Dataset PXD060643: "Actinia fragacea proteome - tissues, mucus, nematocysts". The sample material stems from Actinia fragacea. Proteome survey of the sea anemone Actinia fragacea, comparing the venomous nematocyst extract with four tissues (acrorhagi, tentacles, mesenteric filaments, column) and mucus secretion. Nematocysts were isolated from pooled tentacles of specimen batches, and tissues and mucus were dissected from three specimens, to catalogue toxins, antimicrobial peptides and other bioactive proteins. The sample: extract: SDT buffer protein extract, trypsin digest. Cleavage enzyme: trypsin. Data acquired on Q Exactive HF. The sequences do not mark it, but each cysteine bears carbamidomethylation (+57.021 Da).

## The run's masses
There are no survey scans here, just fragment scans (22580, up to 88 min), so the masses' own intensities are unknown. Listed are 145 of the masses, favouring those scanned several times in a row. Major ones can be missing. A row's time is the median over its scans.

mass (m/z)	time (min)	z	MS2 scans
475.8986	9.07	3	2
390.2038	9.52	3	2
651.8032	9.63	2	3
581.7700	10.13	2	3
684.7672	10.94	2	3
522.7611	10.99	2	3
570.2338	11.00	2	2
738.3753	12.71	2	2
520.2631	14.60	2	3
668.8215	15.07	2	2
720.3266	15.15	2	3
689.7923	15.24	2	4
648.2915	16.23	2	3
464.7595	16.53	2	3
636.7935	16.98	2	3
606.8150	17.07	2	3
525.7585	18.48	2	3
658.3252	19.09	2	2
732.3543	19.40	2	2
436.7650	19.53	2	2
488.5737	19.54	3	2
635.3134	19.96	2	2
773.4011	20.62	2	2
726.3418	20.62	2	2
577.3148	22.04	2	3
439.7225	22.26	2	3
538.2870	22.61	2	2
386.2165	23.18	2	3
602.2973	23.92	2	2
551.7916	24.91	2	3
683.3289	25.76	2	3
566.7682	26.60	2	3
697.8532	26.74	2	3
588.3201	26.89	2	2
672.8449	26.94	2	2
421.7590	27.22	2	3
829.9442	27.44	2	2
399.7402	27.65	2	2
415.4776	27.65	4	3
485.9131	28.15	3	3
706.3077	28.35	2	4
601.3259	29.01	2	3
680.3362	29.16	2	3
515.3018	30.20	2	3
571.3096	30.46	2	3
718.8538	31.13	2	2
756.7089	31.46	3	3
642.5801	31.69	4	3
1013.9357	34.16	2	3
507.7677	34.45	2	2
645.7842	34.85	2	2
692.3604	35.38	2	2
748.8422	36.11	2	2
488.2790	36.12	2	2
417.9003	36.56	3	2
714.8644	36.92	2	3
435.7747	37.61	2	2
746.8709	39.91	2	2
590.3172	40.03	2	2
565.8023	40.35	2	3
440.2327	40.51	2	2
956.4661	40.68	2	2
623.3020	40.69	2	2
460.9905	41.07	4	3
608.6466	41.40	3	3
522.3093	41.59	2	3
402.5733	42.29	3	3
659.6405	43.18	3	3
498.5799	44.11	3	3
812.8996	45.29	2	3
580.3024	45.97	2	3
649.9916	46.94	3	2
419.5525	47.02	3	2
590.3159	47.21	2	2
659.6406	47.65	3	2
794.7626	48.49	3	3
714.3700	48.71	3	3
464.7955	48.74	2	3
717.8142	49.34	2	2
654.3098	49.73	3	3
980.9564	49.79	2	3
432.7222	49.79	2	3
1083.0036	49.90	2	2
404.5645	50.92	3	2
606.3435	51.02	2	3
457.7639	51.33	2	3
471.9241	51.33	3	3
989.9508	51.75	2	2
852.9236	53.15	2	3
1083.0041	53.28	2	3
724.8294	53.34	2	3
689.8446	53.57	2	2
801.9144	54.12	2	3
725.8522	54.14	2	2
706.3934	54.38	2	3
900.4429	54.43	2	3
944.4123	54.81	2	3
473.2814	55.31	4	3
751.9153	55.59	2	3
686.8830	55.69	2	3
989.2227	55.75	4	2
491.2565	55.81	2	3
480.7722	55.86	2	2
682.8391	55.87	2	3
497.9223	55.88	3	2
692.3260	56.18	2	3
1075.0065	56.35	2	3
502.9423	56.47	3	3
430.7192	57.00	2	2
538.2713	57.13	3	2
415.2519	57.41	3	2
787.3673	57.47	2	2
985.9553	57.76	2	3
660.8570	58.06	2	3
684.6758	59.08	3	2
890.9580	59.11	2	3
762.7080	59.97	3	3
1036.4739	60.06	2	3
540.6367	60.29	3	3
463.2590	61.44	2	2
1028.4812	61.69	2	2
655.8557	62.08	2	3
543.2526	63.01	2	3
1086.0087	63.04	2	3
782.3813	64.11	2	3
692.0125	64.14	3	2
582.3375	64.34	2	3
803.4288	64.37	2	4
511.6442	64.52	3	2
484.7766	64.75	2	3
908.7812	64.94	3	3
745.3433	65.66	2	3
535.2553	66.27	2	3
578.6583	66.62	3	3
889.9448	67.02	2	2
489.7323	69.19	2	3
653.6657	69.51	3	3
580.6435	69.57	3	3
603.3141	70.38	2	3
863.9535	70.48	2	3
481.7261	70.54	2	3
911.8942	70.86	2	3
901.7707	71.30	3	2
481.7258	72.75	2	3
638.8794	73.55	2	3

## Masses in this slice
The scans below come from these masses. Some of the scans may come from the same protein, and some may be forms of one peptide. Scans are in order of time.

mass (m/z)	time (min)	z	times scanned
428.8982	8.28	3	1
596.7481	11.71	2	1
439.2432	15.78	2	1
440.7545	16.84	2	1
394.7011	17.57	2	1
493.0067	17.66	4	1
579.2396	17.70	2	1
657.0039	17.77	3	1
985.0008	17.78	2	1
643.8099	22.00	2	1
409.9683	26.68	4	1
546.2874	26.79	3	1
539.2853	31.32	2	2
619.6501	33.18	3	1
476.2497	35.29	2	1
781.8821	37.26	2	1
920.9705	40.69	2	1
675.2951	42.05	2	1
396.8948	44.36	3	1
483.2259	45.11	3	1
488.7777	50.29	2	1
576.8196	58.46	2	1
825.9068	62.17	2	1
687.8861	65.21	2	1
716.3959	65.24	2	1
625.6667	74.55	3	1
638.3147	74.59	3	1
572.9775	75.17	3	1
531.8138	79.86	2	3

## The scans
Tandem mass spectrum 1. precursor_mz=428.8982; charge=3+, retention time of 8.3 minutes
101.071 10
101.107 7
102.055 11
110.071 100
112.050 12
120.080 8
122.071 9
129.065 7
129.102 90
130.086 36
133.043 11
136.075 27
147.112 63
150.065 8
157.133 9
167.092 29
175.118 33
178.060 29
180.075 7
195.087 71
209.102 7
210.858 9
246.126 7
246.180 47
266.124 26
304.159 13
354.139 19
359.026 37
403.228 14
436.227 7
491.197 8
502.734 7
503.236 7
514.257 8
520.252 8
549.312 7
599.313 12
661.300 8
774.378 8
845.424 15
Rank 1: GHALGLHHTDVK
Assignment confidence: 99%
Competing matches: n/a
Source protein: 50 kDa hatching enzyme-like (LOC116289243, A0A6P8HHB5, Actinia tenebrosa)
Explained peaks: 101.107 (imm. K); 110.071 (imm. H); 129.102 (y1-H2O); 130.086 (y1-NH3); 147.112 (y1); 167.092 (a2); 195.087 (b2); 209.102 (int(HA)); 246.180 (y2); 266.124 (b3); 354.139 (int(HTD)); 436.227 (b5); 491.197 (int(HHTD)); 520.252 (b10++); 549.312 (b6); 599.313 (y5)

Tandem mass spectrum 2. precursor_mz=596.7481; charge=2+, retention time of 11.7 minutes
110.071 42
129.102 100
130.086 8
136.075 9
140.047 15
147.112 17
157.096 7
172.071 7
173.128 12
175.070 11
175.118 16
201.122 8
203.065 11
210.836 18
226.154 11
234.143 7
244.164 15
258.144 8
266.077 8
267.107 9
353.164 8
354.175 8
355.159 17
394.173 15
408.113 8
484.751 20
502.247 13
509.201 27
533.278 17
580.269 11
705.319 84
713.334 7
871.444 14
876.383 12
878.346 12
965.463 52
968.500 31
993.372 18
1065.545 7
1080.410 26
Rank 1: DSNGNPVDCSK
Assignment confidence: 99%
Competing matches: n/a
Source protein: Uncharacterized protein LOC116299336 (LOC116299336, A0A6P8I9C2, Actinia tenebrosa)
Explained peaks: 129.102 (y1-H2O); 130.086 (y1-NH3); 147.112 (y1); 175.070 (a2); 203.065 (b2); 234.143 (y2); 353.164 (y6++); 394.173 (y3); 509.201 (y4); 705.319 (y6); 876.383 (y8)

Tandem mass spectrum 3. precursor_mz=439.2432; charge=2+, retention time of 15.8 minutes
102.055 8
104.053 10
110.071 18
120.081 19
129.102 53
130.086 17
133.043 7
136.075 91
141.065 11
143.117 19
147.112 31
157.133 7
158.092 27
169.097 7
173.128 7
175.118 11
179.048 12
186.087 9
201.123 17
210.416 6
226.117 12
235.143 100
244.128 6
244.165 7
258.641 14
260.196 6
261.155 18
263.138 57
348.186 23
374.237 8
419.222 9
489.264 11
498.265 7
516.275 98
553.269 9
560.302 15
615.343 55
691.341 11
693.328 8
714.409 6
Rank 1: YVVPASGGK
Assignment confidence: 99%
Competing matches: n/a
Source protein: Uncharacterized protein LOC116299336 (LOC116299336, A0A6P8I9C2, Actinia tenebrosa)
Explained peaks: 129.102 (y1-H2O); 130.086 (y1-NH3); 136.075 (imm. Y); 147.112 (y1); 169.097 (int(PA)); 235.143 (a2); 244.128 (y3-NH3); 258.641 (y6++); 261.155 (y3); 263.138 (b2); 348.186 (y4); 419.222 (y5); 498.265 (y6-H2O); 516.275 (y6); 615.343 (y7); 714.409 (y8)

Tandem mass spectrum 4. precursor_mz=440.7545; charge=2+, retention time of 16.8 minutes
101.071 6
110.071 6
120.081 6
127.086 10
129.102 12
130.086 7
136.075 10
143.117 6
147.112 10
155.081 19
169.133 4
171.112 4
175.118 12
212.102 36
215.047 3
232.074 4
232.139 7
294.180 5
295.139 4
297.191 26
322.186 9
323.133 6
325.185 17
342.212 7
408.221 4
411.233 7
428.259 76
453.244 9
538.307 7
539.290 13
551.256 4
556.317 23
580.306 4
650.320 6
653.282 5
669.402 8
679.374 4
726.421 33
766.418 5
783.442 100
Rank 1: PGGLQPVGR
Assignment confidence: 99%
Competing matches: n/a
Source protein: Uncharacterized protein LOC116299336 (LOC116299336, A0A6P8I9C2, Actinia tenebrosa)
Explained peaks: 101.071 (imm. Q); 127.086 (a2); 143.117 (int(GL-CO)); 155.081 (b2); 171.112 (int(GL)); 175.118 (y1); 212.102 (b3); 232.139 (y2); 297.191 (a4); 325.185 (b4); 411.233 (y4-NH3); 428.259 (y4); 453.244 (b5); 539.290 (y5-NH3); 556.317 (y5); 669.402 (y6); 726.421 (y7); 766.418 (y8-NH3); 783.442 (y8)

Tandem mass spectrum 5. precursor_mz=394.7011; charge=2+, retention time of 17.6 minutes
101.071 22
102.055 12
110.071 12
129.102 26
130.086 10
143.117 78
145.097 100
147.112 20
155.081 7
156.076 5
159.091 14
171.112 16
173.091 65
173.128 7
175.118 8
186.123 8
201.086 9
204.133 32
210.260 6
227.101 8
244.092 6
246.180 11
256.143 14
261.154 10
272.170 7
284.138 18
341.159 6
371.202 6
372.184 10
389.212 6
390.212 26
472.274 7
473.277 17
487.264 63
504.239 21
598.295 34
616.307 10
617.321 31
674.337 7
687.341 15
Rank 1: TAEPWGK
Assignment confidence: 99%
Competing matches: n/a
Source protein: 50 kDa hatching enzyme-like (LOC116289243, A0A6P8HHB5, Actinia tenebrosa)
Explained peaks: 102.055 (imm. E); 129.102 (y1-H2O); 130.086 (y1-NH3); 145.097 (a2); 147.112 (y1); 155.081 (b2-H2O); 159.091 (imm. W); 173.091 (b2); 186.123 (y2-H2O); 201.086 (int(AE)); 204.133 (y2); 227.101 (int(EP)); 256.143 (int(PW-CO)); 284.138 (int(PW)); 341.159 (int(PWG)); 390.212 (y3); 487.264 (y4); 598.295 (y5-H2O); 616.307 (y5); 687.341 (y6)

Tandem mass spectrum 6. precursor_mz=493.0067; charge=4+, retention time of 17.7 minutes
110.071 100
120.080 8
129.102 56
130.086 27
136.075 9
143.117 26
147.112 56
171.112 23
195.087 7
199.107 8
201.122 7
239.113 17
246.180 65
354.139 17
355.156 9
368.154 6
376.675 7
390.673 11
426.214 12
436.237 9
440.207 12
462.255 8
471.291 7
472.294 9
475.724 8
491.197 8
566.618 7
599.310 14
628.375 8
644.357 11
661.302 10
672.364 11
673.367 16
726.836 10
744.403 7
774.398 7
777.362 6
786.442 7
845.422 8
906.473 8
Compared with scan 1, this peptide measures about 684.32 Da heavier. Shared peaks include scan 1's y1, y2 and y5.
Rank 1: VATHEFGHALGLHHTDVK
Assignment confidence: 99%
Competing matches: n/a
Source protein: 50 kDa hatching enzyme-like (LOC116289243, A0A6P8HHB5, Actinia tenebrosa)
Explained peaks: 110.071 (imm. H); 120.080 (imm. F); 129.102 (y1-H2O); 130.086 (y1-NH3); 143.117 (a2); 147.112 (y1); 171.112 (b2); 195.087 (int(GH)); 239.113 (int(TH)); 246.180 (y2); 354.139 (int(HTD)); 368.154 (int(THE)); 440.207 (b8++); 462.255 (y4); 475.724 (b9++); 491.197 (int(HHTD)); 566.618 (y15+++); 599.310 (y5); 906.473 (y8)

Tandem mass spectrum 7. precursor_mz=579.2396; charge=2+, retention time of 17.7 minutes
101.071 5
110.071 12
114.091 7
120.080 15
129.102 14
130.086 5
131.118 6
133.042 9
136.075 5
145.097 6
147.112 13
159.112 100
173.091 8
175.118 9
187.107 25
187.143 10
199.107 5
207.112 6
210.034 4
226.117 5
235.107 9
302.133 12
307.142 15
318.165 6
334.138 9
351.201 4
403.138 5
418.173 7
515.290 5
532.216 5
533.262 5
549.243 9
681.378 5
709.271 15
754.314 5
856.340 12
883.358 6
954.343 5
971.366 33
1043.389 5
Rank 1: SVDFCNQCK
Assignment confidence: 99%
Competing matches: n/a
Source protein: Uncharacterized protein LOC116299336 (LOC116299336, A0A6P8I9C2, Actinia tenebrosa)
Explained peaks: 101.071 (imm. Q); 120.080 (imm. F); 129.102 (y1-H2O); 130.086 (y1-NH3); 133.042 (imm. C(cam)); 147.112 (y1); 159.112 (a2); 187.107 (b2); 302.133 (b3); 307.142 (y2); 403.138 (int(CNQ)); 418.173 (y3-NH3); 532.216 (y4-NH3); 549.243 (y4); 709.271 (y5); 856.340 (y6); 954.343 (y7-NH3); 971.366 (y7)

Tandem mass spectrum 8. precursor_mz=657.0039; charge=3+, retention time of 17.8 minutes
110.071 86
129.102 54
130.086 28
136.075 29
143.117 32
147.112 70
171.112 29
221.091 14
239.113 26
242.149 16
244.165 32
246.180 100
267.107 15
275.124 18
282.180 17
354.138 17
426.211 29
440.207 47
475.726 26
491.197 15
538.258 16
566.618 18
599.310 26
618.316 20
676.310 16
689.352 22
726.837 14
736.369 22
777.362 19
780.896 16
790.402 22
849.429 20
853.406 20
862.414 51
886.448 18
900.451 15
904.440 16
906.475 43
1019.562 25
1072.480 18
Same neutral mass as scan 6, in a different charge state and at about the same time. The peaks in common include scan 6's b2, b8++, b9++, y1, y2, y5, y8 and y15+++.
Rank 1: VATHEFGHALGLHHTDVK
Assignment confidence: 99%
Competing matches: n/a
Source protein: 50 kDa hatching enzyme-like (LOC116289243, A0A6P8HHB5, Actinia tenebrosa)
Explained peaks: 110.071 (imm. H); 129.102 (y1-H2O); 130.086 (y1-NH3); 143.117 (a2); 147.112 (y1); 171.112 (b2); 239.113 (int(TH)); 242.149 (int(ALG)); 244.165 (a3); 246.180 (y2); 267.107 (int(HE)); 275.124 (int(HH)); 354.138 (int(HTD)); 440.207 (b8++); 475.726 (b9++); 491.197 (int(HHTD)); 538.258 (b5); 566.618 (y15+++); 599.310 (y5); 736.369 (y6); 780.896 (y14++); 849.429 (y15++); 853.406 (b16-H2O++); 862.414 (b16++); 906.475 (y8); 1019.562 (y9)

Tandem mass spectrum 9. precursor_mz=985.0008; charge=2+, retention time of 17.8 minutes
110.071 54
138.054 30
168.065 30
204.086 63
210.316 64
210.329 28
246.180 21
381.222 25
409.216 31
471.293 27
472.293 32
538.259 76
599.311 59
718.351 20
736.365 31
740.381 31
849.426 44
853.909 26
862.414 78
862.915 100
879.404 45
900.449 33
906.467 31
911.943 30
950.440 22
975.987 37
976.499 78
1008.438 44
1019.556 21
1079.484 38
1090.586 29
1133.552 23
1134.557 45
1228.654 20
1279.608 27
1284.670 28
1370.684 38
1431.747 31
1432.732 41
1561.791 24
Same neutral mass as scan 8, at another charge and at about the same time. Shared peaks include that scan's b5, b16++, y2, y5, y6, y8, y9 and y15++.
Rank 1: VATHEFGHALGLHHTDVK
Assignment confidence: 99%
Competing matches: n/a
Source protein: 50 kDa hatching enzyme-like (LOC116289243, A0A6P8HHB5, Actinia tenebrosa)
Explained peaks: 110.071 (imm. H); 246.180 (y2); 381.222 (a4); 409.216 (b4); 538.259 (b5); 599.311 (y5); 718.351 (y6-H2O); 736.365 (y6); 849.426 (y15++); 862.414 (b16++); 862.915 (b16++ iso1); 879.404 (b8); 906.467 (y8); 911.943 (b17++); 950.440 (b9); 975.987 (parent-H2O++); 1019.556 (y9); 1090.586 (y10); 1284.670 (y12); 1370.684 (b13); 1431.747 (y13)

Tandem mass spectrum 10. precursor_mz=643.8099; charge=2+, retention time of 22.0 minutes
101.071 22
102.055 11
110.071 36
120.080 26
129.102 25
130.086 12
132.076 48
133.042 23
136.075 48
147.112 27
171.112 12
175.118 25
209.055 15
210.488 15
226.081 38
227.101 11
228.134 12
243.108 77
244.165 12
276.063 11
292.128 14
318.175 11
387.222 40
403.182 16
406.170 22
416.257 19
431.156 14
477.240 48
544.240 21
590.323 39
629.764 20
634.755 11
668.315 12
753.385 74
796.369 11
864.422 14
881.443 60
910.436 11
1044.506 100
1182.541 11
Rank 1: NQYQYISQSR
Assignment confidence: 99%
Competing matches: n/a
Source protein: 50 kDa hatching enzyme-like (LOC116289243, A0A6P8HHB5, Actinia tenebrosa)
Explained peaks: 101.071 (imm. Q); 136.075 (imm. Y); 175.118 (y1); 226.081 (b2-NH3); 243.108 (b2); 292.128 (int(QY)); 406.170 (b3); 477.240 (y4); 590.323 (y5); 753.385 (y6); 864.422 (y7-NH3); 881.443 (y7); 1044.506 (y8)

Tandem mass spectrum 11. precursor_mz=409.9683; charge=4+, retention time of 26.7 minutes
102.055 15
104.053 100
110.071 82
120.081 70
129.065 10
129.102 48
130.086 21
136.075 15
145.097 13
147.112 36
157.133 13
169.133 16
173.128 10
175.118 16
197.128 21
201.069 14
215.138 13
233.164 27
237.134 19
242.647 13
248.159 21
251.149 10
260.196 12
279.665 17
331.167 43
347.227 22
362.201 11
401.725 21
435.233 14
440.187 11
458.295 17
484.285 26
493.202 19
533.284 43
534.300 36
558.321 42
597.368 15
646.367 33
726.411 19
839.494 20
Rank 1: MNSSGHAILEIHVTK
Assignment confidence: 99%
Competing matches: n/a
Source protein: DELTA-actitoxin-Afr1a (B9W5G6, Actinia fragacea)
Explained peaks: 102.055 (imm. E); 104.053 (imm. M); 110.071 (imm. H); 129.102 (y1-H2O); 130.086 (y1-NH3); 147.112 (y1); 242.647 (y4++); 248.159 (y2); 347.227 (y3); 484.285 (y4); 597.368 (y5); 726.411 (y6); 839.494 (y7)

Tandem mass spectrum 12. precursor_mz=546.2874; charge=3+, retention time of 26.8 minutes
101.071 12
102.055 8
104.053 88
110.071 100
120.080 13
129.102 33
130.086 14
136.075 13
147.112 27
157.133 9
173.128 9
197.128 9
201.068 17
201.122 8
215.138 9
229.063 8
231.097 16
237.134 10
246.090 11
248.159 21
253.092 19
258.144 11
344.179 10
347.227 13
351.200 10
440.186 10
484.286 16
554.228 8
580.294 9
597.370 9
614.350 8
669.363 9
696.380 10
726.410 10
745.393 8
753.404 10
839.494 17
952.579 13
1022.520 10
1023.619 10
The same neutral mass as scan 11, at another charge and at about the same time. Recurring here: that scan's y1, y2, y3, y4, y5, y6 and y7.
Rank 1: MNSSGHAILEIHVTK
Assignment confidence: 99%
Competing matches: n/a
Source protein: DELTA-actitoxin-Afr1a (B9W5G6, Actinia fragacea)
Explained peaks: 102.055 (imm. E); 104.053 (imm. M); 110.071 (imm. H); 129.102 (y1-H2O); 130.086 (y1-NH3); 147.112 (y1); 173.128 (int(VT-CO)); 201.122 (int(VT)); 229.063 (b2-NH3); 237.134 (int(HV)); 246.090 (b2); 248.159 (y2); 347.227 (y3); 484.286 (y4); 597.370 (y5); 696.380 (y13++); 726.410 (y6); 753.404 (y14++); 839.494 (y7); 952.579 (y8); 1023.619 (y9)

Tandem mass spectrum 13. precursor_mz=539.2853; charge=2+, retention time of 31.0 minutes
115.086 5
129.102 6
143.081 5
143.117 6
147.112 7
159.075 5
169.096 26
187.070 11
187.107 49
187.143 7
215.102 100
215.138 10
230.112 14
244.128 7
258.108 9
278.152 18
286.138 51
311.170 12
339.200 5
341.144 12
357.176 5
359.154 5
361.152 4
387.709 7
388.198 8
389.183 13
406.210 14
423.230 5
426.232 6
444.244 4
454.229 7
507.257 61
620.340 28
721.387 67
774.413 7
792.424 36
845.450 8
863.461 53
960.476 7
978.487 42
Rank 1: VDAATITQMK
Assignment confidence: 99%
Competing matches: n/a
Source protein: 50 kDa hatching enzyme-like (LOC116289243, A0A6P8HHB5, Actinia tenebrosa)
Explained peaks: 115.086 (int(AA-CO)); 129.102 (y1-H2O); 143.081 (int(AA)); 147.112 (y1); 159.075 (int(DA-CO)); 187.070 (int(DA)); 187.107 (a2); 187.143 (int(TI-CO)); 215.102 (b2); 215.138 (int(TI)); 230.112 (int(TQ)); 244.128 (int(AAT)); 258.108 (int(DAA)); 278.152 (y2); 286.138 (b3); 357.176 (b4); 359.154 (int(DAAT)); 361.152 (int(TQM)); 387.709 (y7-H2O++); 388.198 (y3-H2O); 389.183 (y3-NH3); 406.210 (y3); 423.230 (y8-H2O++); 444.244 (int(TITQ)); 507.257 (y4); 620.340 (y5); 721.387 (y6); 774.413 (y7-H2O); 792.424 (y7); 845.450 (y8-H2O); 863.461 (y8); 960.476 (y9-H2O); 978.487 (y9)

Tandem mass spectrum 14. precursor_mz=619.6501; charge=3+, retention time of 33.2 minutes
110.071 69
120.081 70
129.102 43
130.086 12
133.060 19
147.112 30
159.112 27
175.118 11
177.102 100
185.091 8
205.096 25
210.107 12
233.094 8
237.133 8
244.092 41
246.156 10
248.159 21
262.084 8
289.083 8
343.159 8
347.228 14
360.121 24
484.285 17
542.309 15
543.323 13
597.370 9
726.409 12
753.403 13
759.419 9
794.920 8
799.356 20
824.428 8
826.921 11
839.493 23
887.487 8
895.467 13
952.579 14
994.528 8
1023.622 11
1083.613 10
Compared with scan 11, this peptide measures about 220.08 Da heavier. Recurring here: that scan's y1, y2, y3, y4, y5, y6 and y7.
Rank 1: GFM[Oxidation]NSSGHAILEIHVTK
Assignment confidence: 99%
Competing matches: n/a
Source protein: DELTA-actitoxin-Afr1a (B9W5G6, Actinia fragacea)
Explained peaks: 110.071 (imm. H); 120.081 (imm. F); 129.102 (y1-H2O); 130.086 (y1-NH3); 147.112 (y1); 177.102 (a2); 205.096 (b2); 237.133 (int(HV)); 248.159 (y2); 262.084 (int(M[Oxidation]N)); 347.228 (y3); 484.285 (y4); 597.370 (y5); 726.409 (y6); 753.403 (y14++); 794.920 (y15-CH4SO++); 826.921 (y15++); 839.493 (y7); 952.579 (y8); 1023.622 (y9)

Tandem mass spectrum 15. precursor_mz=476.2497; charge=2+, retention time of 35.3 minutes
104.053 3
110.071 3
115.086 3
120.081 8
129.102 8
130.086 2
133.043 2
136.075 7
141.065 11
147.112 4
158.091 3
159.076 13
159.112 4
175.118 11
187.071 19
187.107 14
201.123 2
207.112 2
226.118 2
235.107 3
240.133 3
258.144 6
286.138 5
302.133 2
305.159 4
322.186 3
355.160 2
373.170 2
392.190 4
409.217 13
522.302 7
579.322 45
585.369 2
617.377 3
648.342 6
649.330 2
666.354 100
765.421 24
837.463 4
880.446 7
Rank 1: ADVSGLSFR
Assignment confidence: 99%
Competing matches: n/a
Source protein: 50 kDa hatching enzyme-like (LOC116289243, A0A6P8HHB5, Actinia tenebrosa)
Explained peaks: 120.081 (imm. F); 158.091 (y1-NH3); 159.076 (a2); 159.112 (int(VS-CO)); 175.118 (y1); 187.071 (b2); 187.107 (int(VS)); 201.123 (int(LS)); 207.112 (int(SF-CO)); 235.107 (int(SF)); 258.144 (a3); 286.138 (b3); 302.133 (int(DVS)); 305.159 (y2-NH3); 322.186 (y2); 355.160 (b4-H2O); 373.170 (b4); 392.190 (y3-NH3); 409.217 (y3); 522.302 (y4); 579.322 (y5); 648.342 (y6-H2O); 649.330 (y6-NH3); 666.354 (y6); 765.421 (y7); 880.446 (y8)

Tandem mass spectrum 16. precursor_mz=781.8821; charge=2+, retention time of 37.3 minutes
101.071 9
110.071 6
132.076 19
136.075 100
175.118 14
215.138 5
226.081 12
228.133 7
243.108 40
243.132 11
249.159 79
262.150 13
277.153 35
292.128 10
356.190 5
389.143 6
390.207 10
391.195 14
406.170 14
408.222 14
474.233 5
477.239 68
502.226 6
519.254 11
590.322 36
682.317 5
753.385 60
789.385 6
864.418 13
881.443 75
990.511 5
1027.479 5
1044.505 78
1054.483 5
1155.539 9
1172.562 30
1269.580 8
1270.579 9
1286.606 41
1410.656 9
Compared with scan 10, the neutral mass is about 276.14 Da heavier. Shared peaks include scan 10's y1, y4, y5, y6, y7 and y8. Moved by the same mass: scan 10's b2 to 519.254 (b4 here), b3 to 682.317 (b5 here).
Rank 1: YLNQYQYISQSR
Assignment confidence: 99%
Competing matches: n/a
Source protein: 50 kDa hatching enzyme-like (LOC116289243, A0A6P8HHB5, Actinia tenebrosa)
Explained peaks: 101.071 (imm. Q); 136.075 (imm. Y); 175.118 (y1); 228.133 (int(LN)); 243.108 (int(NQ)); 249.159 (a2); 262.150 (y2); 277.153 (b2); 292.128 (int(QY)); 356.190 (int(LNQ)); 390.207 (y3); 391.195 (b3); 406.170 (int(NQY)); 477.239 (y4); 502.226 (b4-NH3); 519.254 (b4); 590.322 (y5); 682.317 (b5); 753.385 (y6); 864.418 (y7-NH3); 881.443 (y7); 1027.479 (y8-NH3); 1044.505 (y8); 1155.539 (b9-H2O); 1172.562 (y9); 1269.580 (y10-NH3); 1270.579 (y10-NH3 iso1); 1286.606 (y10)

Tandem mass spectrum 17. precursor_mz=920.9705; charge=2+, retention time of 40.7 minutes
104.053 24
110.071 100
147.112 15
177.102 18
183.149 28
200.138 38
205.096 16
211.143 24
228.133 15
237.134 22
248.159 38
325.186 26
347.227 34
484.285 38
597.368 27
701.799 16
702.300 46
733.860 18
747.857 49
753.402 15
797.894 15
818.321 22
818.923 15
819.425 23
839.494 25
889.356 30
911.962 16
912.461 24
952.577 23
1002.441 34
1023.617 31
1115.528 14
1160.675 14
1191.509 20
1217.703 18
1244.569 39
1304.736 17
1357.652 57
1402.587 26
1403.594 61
Compared with scan 14, the neutral mass is about 16.00 Da lighter. Recurring here: scan 14's y2, y3, y4, y5, y7, y8, y9 and y14++. Shifted by that mass, divided by the ion's charge: scan 14's y15++ to 818.923.
Rank 1: GFMNSSGHAILEIHVTK
Assignment confidence: 99%
Competing matches: n/a
Source protein: DELTA-actitoxin-Afr1a (B9W5G6, Actinia fragacea)
Explained peaks: 104.053 (imm. M); 110.071 (imm. H); 147.112 (y1); 177.102 (a2); 205.096 (b2); 237.134 (int(HV)); 248.159 (y2); 347.227 (y3); 484.285 (y4); 597.368 (y5); 747.857 (b14++); 753.402 (y14++); 818.321 (b8); 818.923 (y15++); 819.425 (y15++ iso1); 839.494 (y7); 889.356 (b9); 911.962 (parent-H2O++); 912.461 (parent-NH3++); 952.577 (y8); 1002.441 (b10); 1023.617 (y9); 1115.528 (b11); 1160.675 (y10); 1217.703 (y11); 1244.569 (b12); 1304.736 (y12); 1357.652 (b13)

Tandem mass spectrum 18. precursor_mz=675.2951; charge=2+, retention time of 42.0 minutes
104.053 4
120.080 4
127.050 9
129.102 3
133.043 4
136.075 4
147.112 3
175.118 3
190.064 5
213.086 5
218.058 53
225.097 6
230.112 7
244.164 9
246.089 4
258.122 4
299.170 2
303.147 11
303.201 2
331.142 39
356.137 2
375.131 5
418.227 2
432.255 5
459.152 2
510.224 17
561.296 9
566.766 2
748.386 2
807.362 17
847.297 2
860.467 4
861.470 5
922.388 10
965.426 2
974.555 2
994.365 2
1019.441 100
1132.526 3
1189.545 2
Rank 1: CGLPDMDESGLR
Assignment confidence: 99%
Competing matches: n/a
Source protein: 50 kDa hatching enzyme-like (LOC116289243, A0A6P8HHB5, Actinia tenebrosa)
Explained peaks: 104.053 (imm. M); 133.043 (a1); 175.118 (y1); 190.064 (a2); 213.086 (int(PD)); 218.058 (b2); 303.147 (a3); 331.142 (b3); 432.255 (y4); 459.152 (int(PDMD)); 510.224 (y9++); 561.296 (y5); 566.766 (y10++); 807.362 (y7); 922.388 (y8); 1019.441 (y9); 1132.526 (y10); 1189.545 (y11)

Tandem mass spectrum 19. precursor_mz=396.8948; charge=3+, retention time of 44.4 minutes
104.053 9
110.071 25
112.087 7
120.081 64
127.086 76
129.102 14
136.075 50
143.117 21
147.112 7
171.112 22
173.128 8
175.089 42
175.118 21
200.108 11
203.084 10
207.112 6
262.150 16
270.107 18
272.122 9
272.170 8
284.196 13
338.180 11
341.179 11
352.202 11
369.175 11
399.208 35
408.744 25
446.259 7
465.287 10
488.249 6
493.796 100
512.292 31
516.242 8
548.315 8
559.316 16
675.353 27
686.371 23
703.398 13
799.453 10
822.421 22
Rank 1: AMGLLGAFRPR
Assignment confidence: 99%
Competing matches: n/a
Source protein: Uncharacterized protein LOC116299336 (LOC116299336, A0A6P8I9C2, Actinia tenebrosa)
Explained peaks: 104.053 (imm. M); 112.087 (imm. R-NH3); 120.081 (imm. F); 143.117 (int(GL-CO)); 171.112 (int(GL)); 175.089 (a2); 175.118 (y1); 203.084 (b2); 272.170 (y2); 284.196 (int(GLL)); 352.202 (y6++); 408.744 (y7++); 465.287 (y8++); 493.796 (y9++); 559.316 (y10++); 686.371 (y6-NH3); 703.398 (y6); 799.453 (y7-NH3)

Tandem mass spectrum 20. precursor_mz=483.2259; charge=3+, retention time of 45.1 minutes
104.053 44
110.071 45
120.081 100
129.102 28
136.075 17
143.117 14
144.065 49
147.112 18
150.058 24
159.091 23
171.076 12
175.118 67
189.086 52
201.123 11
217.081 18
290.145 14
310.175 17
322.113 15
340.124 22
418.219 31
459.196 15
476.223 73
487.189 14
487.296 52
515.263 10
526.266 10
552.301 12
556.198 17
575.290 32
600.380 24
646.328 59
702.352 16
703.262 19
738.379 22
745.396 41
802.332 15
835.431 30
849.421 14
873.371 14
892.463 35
Rank 1: DTSDHFVAVWDR
Assignment confidence: 99%
Competing matches: n/a
Source protein: ADP-ribosylation factor-binding protein GGA2-like (LOC116298437, A0A6P8ICM4, Actinia tenebrosa)
Explained peaks: 110.071 (imm. H); 120.081 (imm. F); 159.091 (imm. W); 175.118 (y1); 189.086 (a2); 217.081 (b2); 290.145 (y2); 322.113 (int(SDH-H2O)); 340.124 (int(SDH)); 459.196 (y3-NH3); 476.223 (y3); 487.189 (int(SDHF)); 515.263 (y8++); 556.198 (b5); 575.290 (y4); 646.328 (y5); 703.262 (b6); 745.396 (y6); 802.332 (b7); 873.371 (b8); 892.463 (y7)

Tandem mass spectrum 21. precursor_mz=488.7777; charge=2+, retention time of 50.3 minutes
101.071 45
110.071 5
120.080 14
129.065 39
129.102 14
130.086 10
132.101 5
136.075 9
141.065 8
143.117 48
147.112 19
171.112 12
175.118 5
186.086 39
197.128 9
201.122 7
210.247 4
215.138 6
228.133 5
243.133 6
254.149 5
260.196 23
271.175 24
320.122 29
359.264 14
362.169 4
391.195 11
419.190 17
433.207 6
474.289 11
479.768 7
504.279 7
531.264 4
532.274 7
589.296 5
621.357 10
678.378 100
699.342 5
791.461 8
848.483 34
Rank 1: GAGLGFDVLK
Assignment confidence: 99%
Competing matches: n/a
Source protein: DELTA-actitoxin-Afr1a (B9W5G6, Actinia fragacea)
Explained peaks: 101.071 (a2); 120.080 (imm. F); 129.065 (b2); 129.102 (y1-H2O); 130.086 (y1-NH3); 143.117 (int(GL-CO)); 147.112 (y1); 171.112 (int(GL)); 186.086 (b3); 228.133 (int(GLG)); 260.196 (y2); 320.122 (int(GFD)); 359.264 (y3); 362.169 (int(FDV)); 419.190 (int(GFDV)); 433.207 (int(LGFD)); 474.289 (y4); 479.768 (parent-H2O++); 621.357 (y5); 678.378 (y6); 699.342 (b8-H2O); 791.461 (y7); 848.483 (y8)

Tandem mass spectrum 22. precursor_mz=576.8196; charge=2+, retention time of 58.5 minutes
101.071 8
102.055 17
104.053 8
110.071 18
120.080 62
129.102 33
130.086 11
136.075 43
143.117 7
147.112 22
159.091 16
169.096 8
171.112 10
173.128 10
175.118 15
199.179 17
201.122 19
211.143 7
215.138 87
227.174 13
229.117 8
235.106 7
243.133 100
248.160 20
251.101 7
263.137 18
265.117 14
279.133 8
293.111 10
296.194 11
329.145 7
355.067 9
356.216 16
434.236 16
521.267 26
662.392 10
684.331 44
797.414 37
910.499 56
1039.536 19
Rank 1: IELLYSWTK
Assignment confidence: 99%
Competing matches: n/a
Source protein: ADP-ribosylation factor-binding protein GGA2-like (LOC116298437, A0A6P8ICM4, Actinia tenebrosa)
Explained peaks: 102.055 (imm. E); 129.102 (y1-H2O); 130.086 (y1-NH3); 136.075 (imm. Y); 147.112 (y1); 159.091 (imm. W); 199.179 (int(LL-CO)); 215.138 (a2); 227.174 (int(LL)); 243.133 (b2); 248.160 (y2); 251.101 (int(YS)); 356.216 (b3); 434.236 (y3); 521.267 (y4); 684.331 (y5); 797.414 (y6); 910.499 (y7); 1039.536 (y8)

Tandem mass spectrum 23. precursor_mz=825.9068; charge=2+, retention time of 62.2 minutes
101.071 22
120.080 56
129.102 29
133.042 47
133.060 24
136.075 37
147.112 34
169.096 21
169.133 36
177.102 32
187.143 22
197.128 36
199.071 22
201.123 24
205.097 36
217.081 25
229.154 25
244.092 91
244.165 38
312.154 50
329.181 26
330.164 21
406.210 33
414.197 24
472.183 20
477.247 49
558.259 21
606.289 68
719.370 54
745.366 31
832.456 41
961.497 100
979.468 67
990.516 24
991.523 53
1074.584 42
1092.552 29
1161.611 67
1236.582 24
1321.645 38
Rank 1: ESLCSLELIEACVK
Assignment confidence: 99%
Competing matches: n/a
Source protein: ADP-ribosylation factor-binding protein GGA2-like (LOC116298437, A0A6P8ICM4, Actinia tenebrosa)
Explained peaks: 129.102 (y1-H2O); 133.042 (imm. C(cam)); 147.112 (y1); 199.071 (b2-H2O); 201.123 (int(SL)); 217.081 (b2); 229.154 (y2-NH3); 312.154 (b3-H2O); 330.164 (b3); 406.210 (y3); 472.183 (b4-H2O); 477.247 (y4); 606.289 (y5); 719.370 (y6); 832.456 (y7); 961.497 (y8); 1074.584 (y9); 1161.611 (y10); 1321.645 (y11)

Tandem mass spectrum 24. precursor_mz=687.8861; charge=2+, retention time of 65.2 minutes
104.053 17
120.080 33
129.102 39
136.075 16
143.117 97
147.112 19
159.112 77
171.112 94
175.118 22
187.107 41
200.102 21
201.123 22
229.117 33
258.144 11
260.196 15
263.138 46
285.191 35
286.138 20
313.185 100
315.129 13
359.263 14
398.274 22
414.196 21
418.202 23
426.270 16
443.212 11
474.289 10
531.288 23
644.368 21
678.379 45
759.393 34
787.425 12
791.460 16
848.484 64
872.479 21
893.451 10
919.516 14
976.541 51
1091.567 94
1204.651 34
Compared with scan 21, the neutral mass is about 398.22 Da heavier. Shared peaks include that scan's y1, y2, y3, y4, y6, y7 and y8.
Rank 1: AVIDGAGLGFDVLK
Assignment confidence: 99%
Competing matches: n/a
Source protein: DELTA-actitoxin-Afr1a (B9W5G6, Actinia fragacea)
Explained peaks: 120.080 (imm. F); 129.102 (y1-H2O); 143.117 (a2); 147.112 (y1); 171.112 (b2); 201.123 (int(ID-CO)); 229.117 (int(ID)); 260.196 (y2); 286.138 (int(IDG)); 359.263 (y3); 474.289 (y4); 678.379 (y6); 791.460 (y7); 848.484 (y8); 919.516 (y9); 976.541 (y10); 1091.567 (y11); 1204.651 (y12)

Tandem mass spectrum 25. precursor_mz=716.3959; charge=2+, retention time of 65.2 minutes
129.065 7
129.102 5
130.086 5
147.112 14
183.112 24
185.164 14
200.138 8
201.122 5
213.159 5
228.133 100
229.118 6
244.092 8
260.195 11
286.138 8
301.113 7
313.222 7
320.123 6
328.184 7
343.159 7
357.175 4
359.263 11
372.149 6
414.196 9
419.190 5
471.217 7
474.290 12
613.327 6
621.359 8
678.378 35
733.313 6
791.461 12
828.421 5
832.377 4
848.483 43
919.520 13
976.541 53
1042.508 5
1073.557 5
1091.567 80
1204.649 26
Against scan 24, this peptide measures about 57.02 Da heavier. The peaks in common include scan 24's y4, y6, y7, y8, y9, y10, y11 and y12. Moved by the same mass: that scan's b2 to 228.133 (b3 here).
Rank 1: GAVIDGAGLGFDVLK
Assignment confidence: 99%
Competing matches: n/a
Source protein: DELTA-actitoxin-Afr1a (B9W5G6, Actinia fragacea)
Explained peaks: 129.065 (b2); 129.102 (y1-H2O); 130.086 (y1-NH3); 147.112 (y1); 185.164 (int(VI-CO)); 200.138 (a3); 201.122 (int(ID-CO)); 213.159 (int(VI)); 228.133 (b3); 229.118 (int(ID)); 244.092 (int(DGA)); 260.195 (y2); 286.138 (int(IDG)); 301.113 (int(DGAG)); 320.123 (int(GFD)); 328.184 (int(VID)); 357.175 (int(IDGA)); 359.263 (y3); 419.190 (int(GFDV)); 474.290 (y4); 621.359 (y5); 678.378 (y6); 791.461 (y7); 848.483 (y8); 919.520 (y9); 976.541 (y10); 1073.557 (y11-H2O); 1091.567 (y11); 1204.649 (y12)

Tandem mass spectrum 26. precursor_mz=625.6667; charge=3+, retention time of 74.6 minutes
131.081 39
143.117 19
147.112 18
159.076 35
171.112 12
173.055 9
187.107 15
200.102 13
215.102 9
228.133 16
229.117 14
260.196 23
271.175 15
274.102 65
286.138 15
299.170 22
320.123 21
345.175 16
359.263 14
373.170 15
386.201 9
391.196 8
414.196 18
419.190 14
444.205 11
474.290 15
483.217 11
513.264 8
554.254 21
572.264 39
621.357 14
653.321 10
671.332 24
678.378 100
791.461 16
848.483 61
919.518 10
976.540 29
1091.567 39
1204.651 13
Against scan 25, this peptide measures about 443.20 Da heavier. Shared peaks include that scan's y5, y6, y7, y8, y9, y10, y11 and y12. Shifted by that mass: that scan's b2 to 572.264 (b7 here), b3 to 671.332 (b8 here).
Rank 1: SADVAGAVIDGAGLGFDVLK
Assignment confidence: 99%
Competing matches: n/a
Source protein: DELTA-actitoxin-Afr1a (B9W5G6, Actinia fragacea)
Explained peaks: 131.081 (a2); 143.117 (int(VA-CO)); 147.112 (y1); 159.076 (b2); 171.112 (int(VA)); 173.055 (int(DG)); 187.107 (int(DV-CO)); 200.102 (int(AGA)); 215.102 (int(DV)); 228.133 (int(VAG)); 229.117 (int(ID)); 260.196 (y2); 274.102 (b3); 286.138 (int(ADV)); 299.170 (int(VAGA)); 320.123 (int(GFD)); 345.175 (a4); 359.263 (y3); 373.170 (b4); 419.190 (int(GFDV)); 444.205 (b5); 474.290 (y4); 483.217 (b6-H2O); 554.254 (b7-H2O); 572.264 (b7); 621.357 (y5); 653.321 (b8-H2O); 671.332 (b8); 678.378 (y6); 791.461 (y7); 848.483 (y8); 919.518 (y9); 976.540 (y10); 1091.567 (y11); 1204.651 (y12)

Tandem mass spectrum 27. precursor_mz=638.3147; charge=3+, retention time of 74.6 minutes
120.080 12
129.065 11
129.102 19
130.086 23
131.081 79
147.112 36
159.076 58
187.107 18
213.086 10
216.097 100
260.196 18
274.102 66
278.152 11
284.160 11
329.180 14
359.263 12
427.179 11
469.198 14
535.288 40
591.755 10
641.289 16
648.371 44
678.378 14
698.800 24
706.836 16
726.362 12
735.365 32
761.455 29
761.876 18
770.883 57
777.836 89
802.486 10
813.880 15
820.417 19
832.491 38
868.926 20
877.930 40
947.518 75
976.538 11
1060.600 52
Rank 1: SADVAGAVIDGAGLGFDVLK + a calcium ion in place of two protons (+37.947 Da) (site open)
Assignment confidence: 40%
Competing matches: another sequence or form (confidence 60%)
Source protein: DELTA-actitoxin-Afr1a (B9W5G6, Actinia fragacea), if the peptide is right
Explained peaks: 120.080 (imm. F); 129.065 (int(AG)); 129.102 (y1-H2O); 130.086 (y1-NH3); 131.081 (a2); 147.112 (y1); 159.076 (b2); 260.196 (y2); 274.102 (b3); 359.263 (y3); 678.378 (y6); 726.362 (y15-H2O++); 735.365 (y15++); 761.876 (y16-H2O++); 770.883 (y16++); 820.417 (y17++); 868.926 (y18-H2O++); 877.930 (y18++); 976.538 (y10)

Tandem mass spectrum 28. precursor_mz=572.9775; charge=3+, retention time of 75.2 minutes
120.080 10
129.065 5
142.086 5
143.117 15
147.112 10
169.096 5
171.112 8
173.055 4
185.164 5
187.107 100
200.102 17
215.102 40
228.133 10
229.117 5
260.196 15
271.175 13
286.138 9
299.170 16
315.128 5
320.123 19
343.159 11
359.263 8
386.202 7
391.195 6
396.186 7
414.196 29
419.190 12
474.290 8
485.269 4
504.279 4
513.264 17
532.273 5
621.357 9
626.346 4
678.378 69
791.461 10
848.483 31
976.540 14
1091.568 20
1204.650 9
Relative to scan 26, the neutral mass is about 158.07 Da lighter. Recurring here: scan 26's y4, y5, y6, y7, y8, y10, y11 and y12. Shifted by that mass: that scan's b4 to 215.102 (b2 here), b5 to 286.138 (b3 here), b7 to 414.196 (b5 here), b8 to 513.264 (b6 here).
Rank 1: DVAGAVIDGAGLGFDVLK
Assignment confidence: 99%
Competing matches: n/a
Source protein: DELTA-actitoxin-Afr1a (B9W5G6, Actinia fragacea)
Explained peaks: 120.080 (imm. F); 129.065 (int(AG)); 143.117 (int(VA-CO)); 147.112 (y1); 171.112 (int(VA)); 173.055 (int(DG)); 187.107 (a2); 200.102 (int(AGA)); 215.102 (b2); 228.133 (int(VAG)); 229.117 (int(ID)); 260.196 (y2); 286.138 (b3); 299.170 (int(VAGA)); 320.123 (int(GFD)); 343.159 (b4); 359.263 (y3); 386.202 (a5); 396.186 (b5-H2O); 414.196 (b5); 419.190 (int(GFDV)); 474.290 (y4); 485.269 (a6); 513.264 (b6); 621.357 (y5); 626.346 (b7); 678.378 (y6); 791.461 (y7); 848.483 (y8); 976.540 (y10); 1091.568 (y11); 1204.650 (y12)

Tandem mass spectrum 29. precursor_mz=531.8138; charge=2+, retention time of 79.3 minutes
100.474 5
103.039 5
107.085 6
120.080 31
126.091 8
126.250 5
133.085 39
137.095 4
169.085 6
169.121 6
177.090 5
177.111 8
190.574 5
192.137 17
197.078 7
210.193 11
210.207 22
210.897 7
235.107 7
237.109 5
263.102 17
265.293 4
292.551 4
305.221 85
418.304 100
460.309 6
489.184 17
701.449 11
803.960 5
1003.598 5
Rank 1: none found

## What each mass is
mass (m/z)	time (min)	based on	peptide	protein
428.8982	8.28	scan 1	GHALGLHHTDVK	50 kDa hatching enzyme-like (A0A6P8HHB5)
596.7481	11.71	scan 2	DSNGNPVDCSK	Uncharacterized protein LOC116299336 (A0A6P8I9C2)
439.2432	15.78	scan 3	YVVPASGGK	Uncharacterized protein LOC116299336 (A0A6P8I9C2)
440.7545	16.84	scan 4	PGGLQPVGR	Uncharacterized protein LOC116299336 (A0A6P8I9C2)
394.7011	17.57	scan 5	TAEPWGK	50 kDa hatching enzyme-like (A0A6P8HHB5)
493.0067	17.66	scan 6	VATHEFGHALGLHHTDVK	50 kDa hatching enzyme-like (A0A6P8HHB5)
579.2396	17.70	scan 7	SVDFCNQCK	Uncharacterized protein LOC116299336 (A0A6P8I9C2)
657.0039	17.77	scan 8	VATHEFGHALGLHHTDVK	50 kDa hatching enzyme-like (A0A6P8HHB5)
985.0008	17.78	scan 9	VATHEFGHALGLHHTDVK	50 kDa hatching enzyme-like (A0A6P8HHB5)
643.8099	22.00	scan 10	NQYQYISQSR	50 kDa hatching enzyme-like (A0A6P8HHB5)
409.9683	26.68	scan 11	MNSSGHAILEIHVTK	DELTA-actitoxin-Afr1a (B9W5G6)
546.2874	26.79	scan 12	MNSSGHAILEIHVTK	DELTA-actitoxin-Afr1a (B9W5G6)
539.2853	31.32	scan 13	VDAATITQMK	50 kDa hatching enzyme-like (A0A6P8HHB5)
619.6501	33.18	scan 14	GFM[Oxidation]NSSGHAILEIHVTK	DELTA-actitoxin-Afr1a (B9W5G6)
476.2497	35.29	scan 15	ADVSGLSFR	50 kDa hatching enzyme-like (A0A6P8HHB5)
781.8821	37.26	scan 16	YLNQYQYISQSR	50 kDa hatching enzyme-like (A0A6P8HHB5)
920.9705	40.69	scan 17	GFMNSSGHAILEIHVTK	DELTA-actitoxin-Afr1a (B9W5G6)
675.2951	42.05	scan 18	CGLPDMDESGLR	50 kDa hatching enzyme-like (A0A6P8HHB5)
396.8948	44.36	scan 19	AMGLLGAFRPR	Uncharacterized protein LOC116299336 (A0A6P8I9C2)
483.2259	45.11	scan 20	DTSDHFVAVWDR	ADP-ribosylation factor-binding protein GGA2-like (A0A6P8ICM4)
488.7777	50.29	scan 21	GAGLGFDVLK	DELTA-actitoxin-Afr1a (B9W5G6)
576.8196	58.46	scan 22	IELLYSWTK	ADP-ribosylation factor-binding protein GGA2-like (A0A6P8ICM4)
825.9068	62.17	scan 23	ESLCSLELIEACVK	ADP-ribosylation factor-binding protein GGA2-like (A0A6P8ICM4)
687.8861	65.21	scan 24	AVIDGAGLGFDVLK	DELTA-actitoxin-Afr1a (B9W5G6)
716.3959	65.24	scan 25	GAVIDGAGLGFDVLK	DELTA-actitoxin-Afr1a (B9W5G6)
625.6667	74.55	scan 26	SADVAGAVIDGAGLGFDVLK	DELTA-actitoxin-Afr1a (B9W5G6)
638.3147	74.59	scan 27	SADVAGAVIDGAGLGFDVLK plus a calcium ion in place of two protons (+37.947 Da), site not determined (only a guess)	DELTA-actitoxin-Afr1a (B9W5G6), if the peptide is right
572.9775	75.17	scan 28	DVAGAVIDGAGLGFDVLK	DELTA-actitoxin-Afr1a (B9W5G6)
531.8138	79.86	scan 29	unlabelled	-

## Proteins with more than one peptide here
- Scans 1, 5, 6, 8, 9, 10, 13, 15, 16 and 18: 8 peptides of 50 kDa hatching enzyme-like (LOC116289243, A0A6P8HHB5, Actinia tenebrosa). These scans cover residues 28-39, 64-73, 77-88, 94-100, 130-138 and 209-226 of its 307 residues.
- Scans 2, 3, 4, 7 and 19: 5 peptides of Uncharacterized protein LOC116299336 (LOC116299336, A0A6P8I9C2, Actinia tenebrosa). These scans cover residues 104-112, 459-467, 611-621, 633-643 and 1198-1206 of its 1321 residues.
- Scans 11, 12, 14, 17, 21, 24, 25, 26 and 28: 7 peptides of DELTA-actitoxin-Afr1a (B9W5G6, Actinia fragacea). These scans cover residues 1-20 and 162-178 of its 179 residues. Scan 27 may belong here too.
- Scans 20, 22 and 23: 3 peptides of ADP-ribosylation factor-binding protein GGA2-like (LOC116298437, A0A6P8ICM4, Actinia tenebrosa). These scans cover residues 20-31, 57-70 and 111-119 of its 737 residues.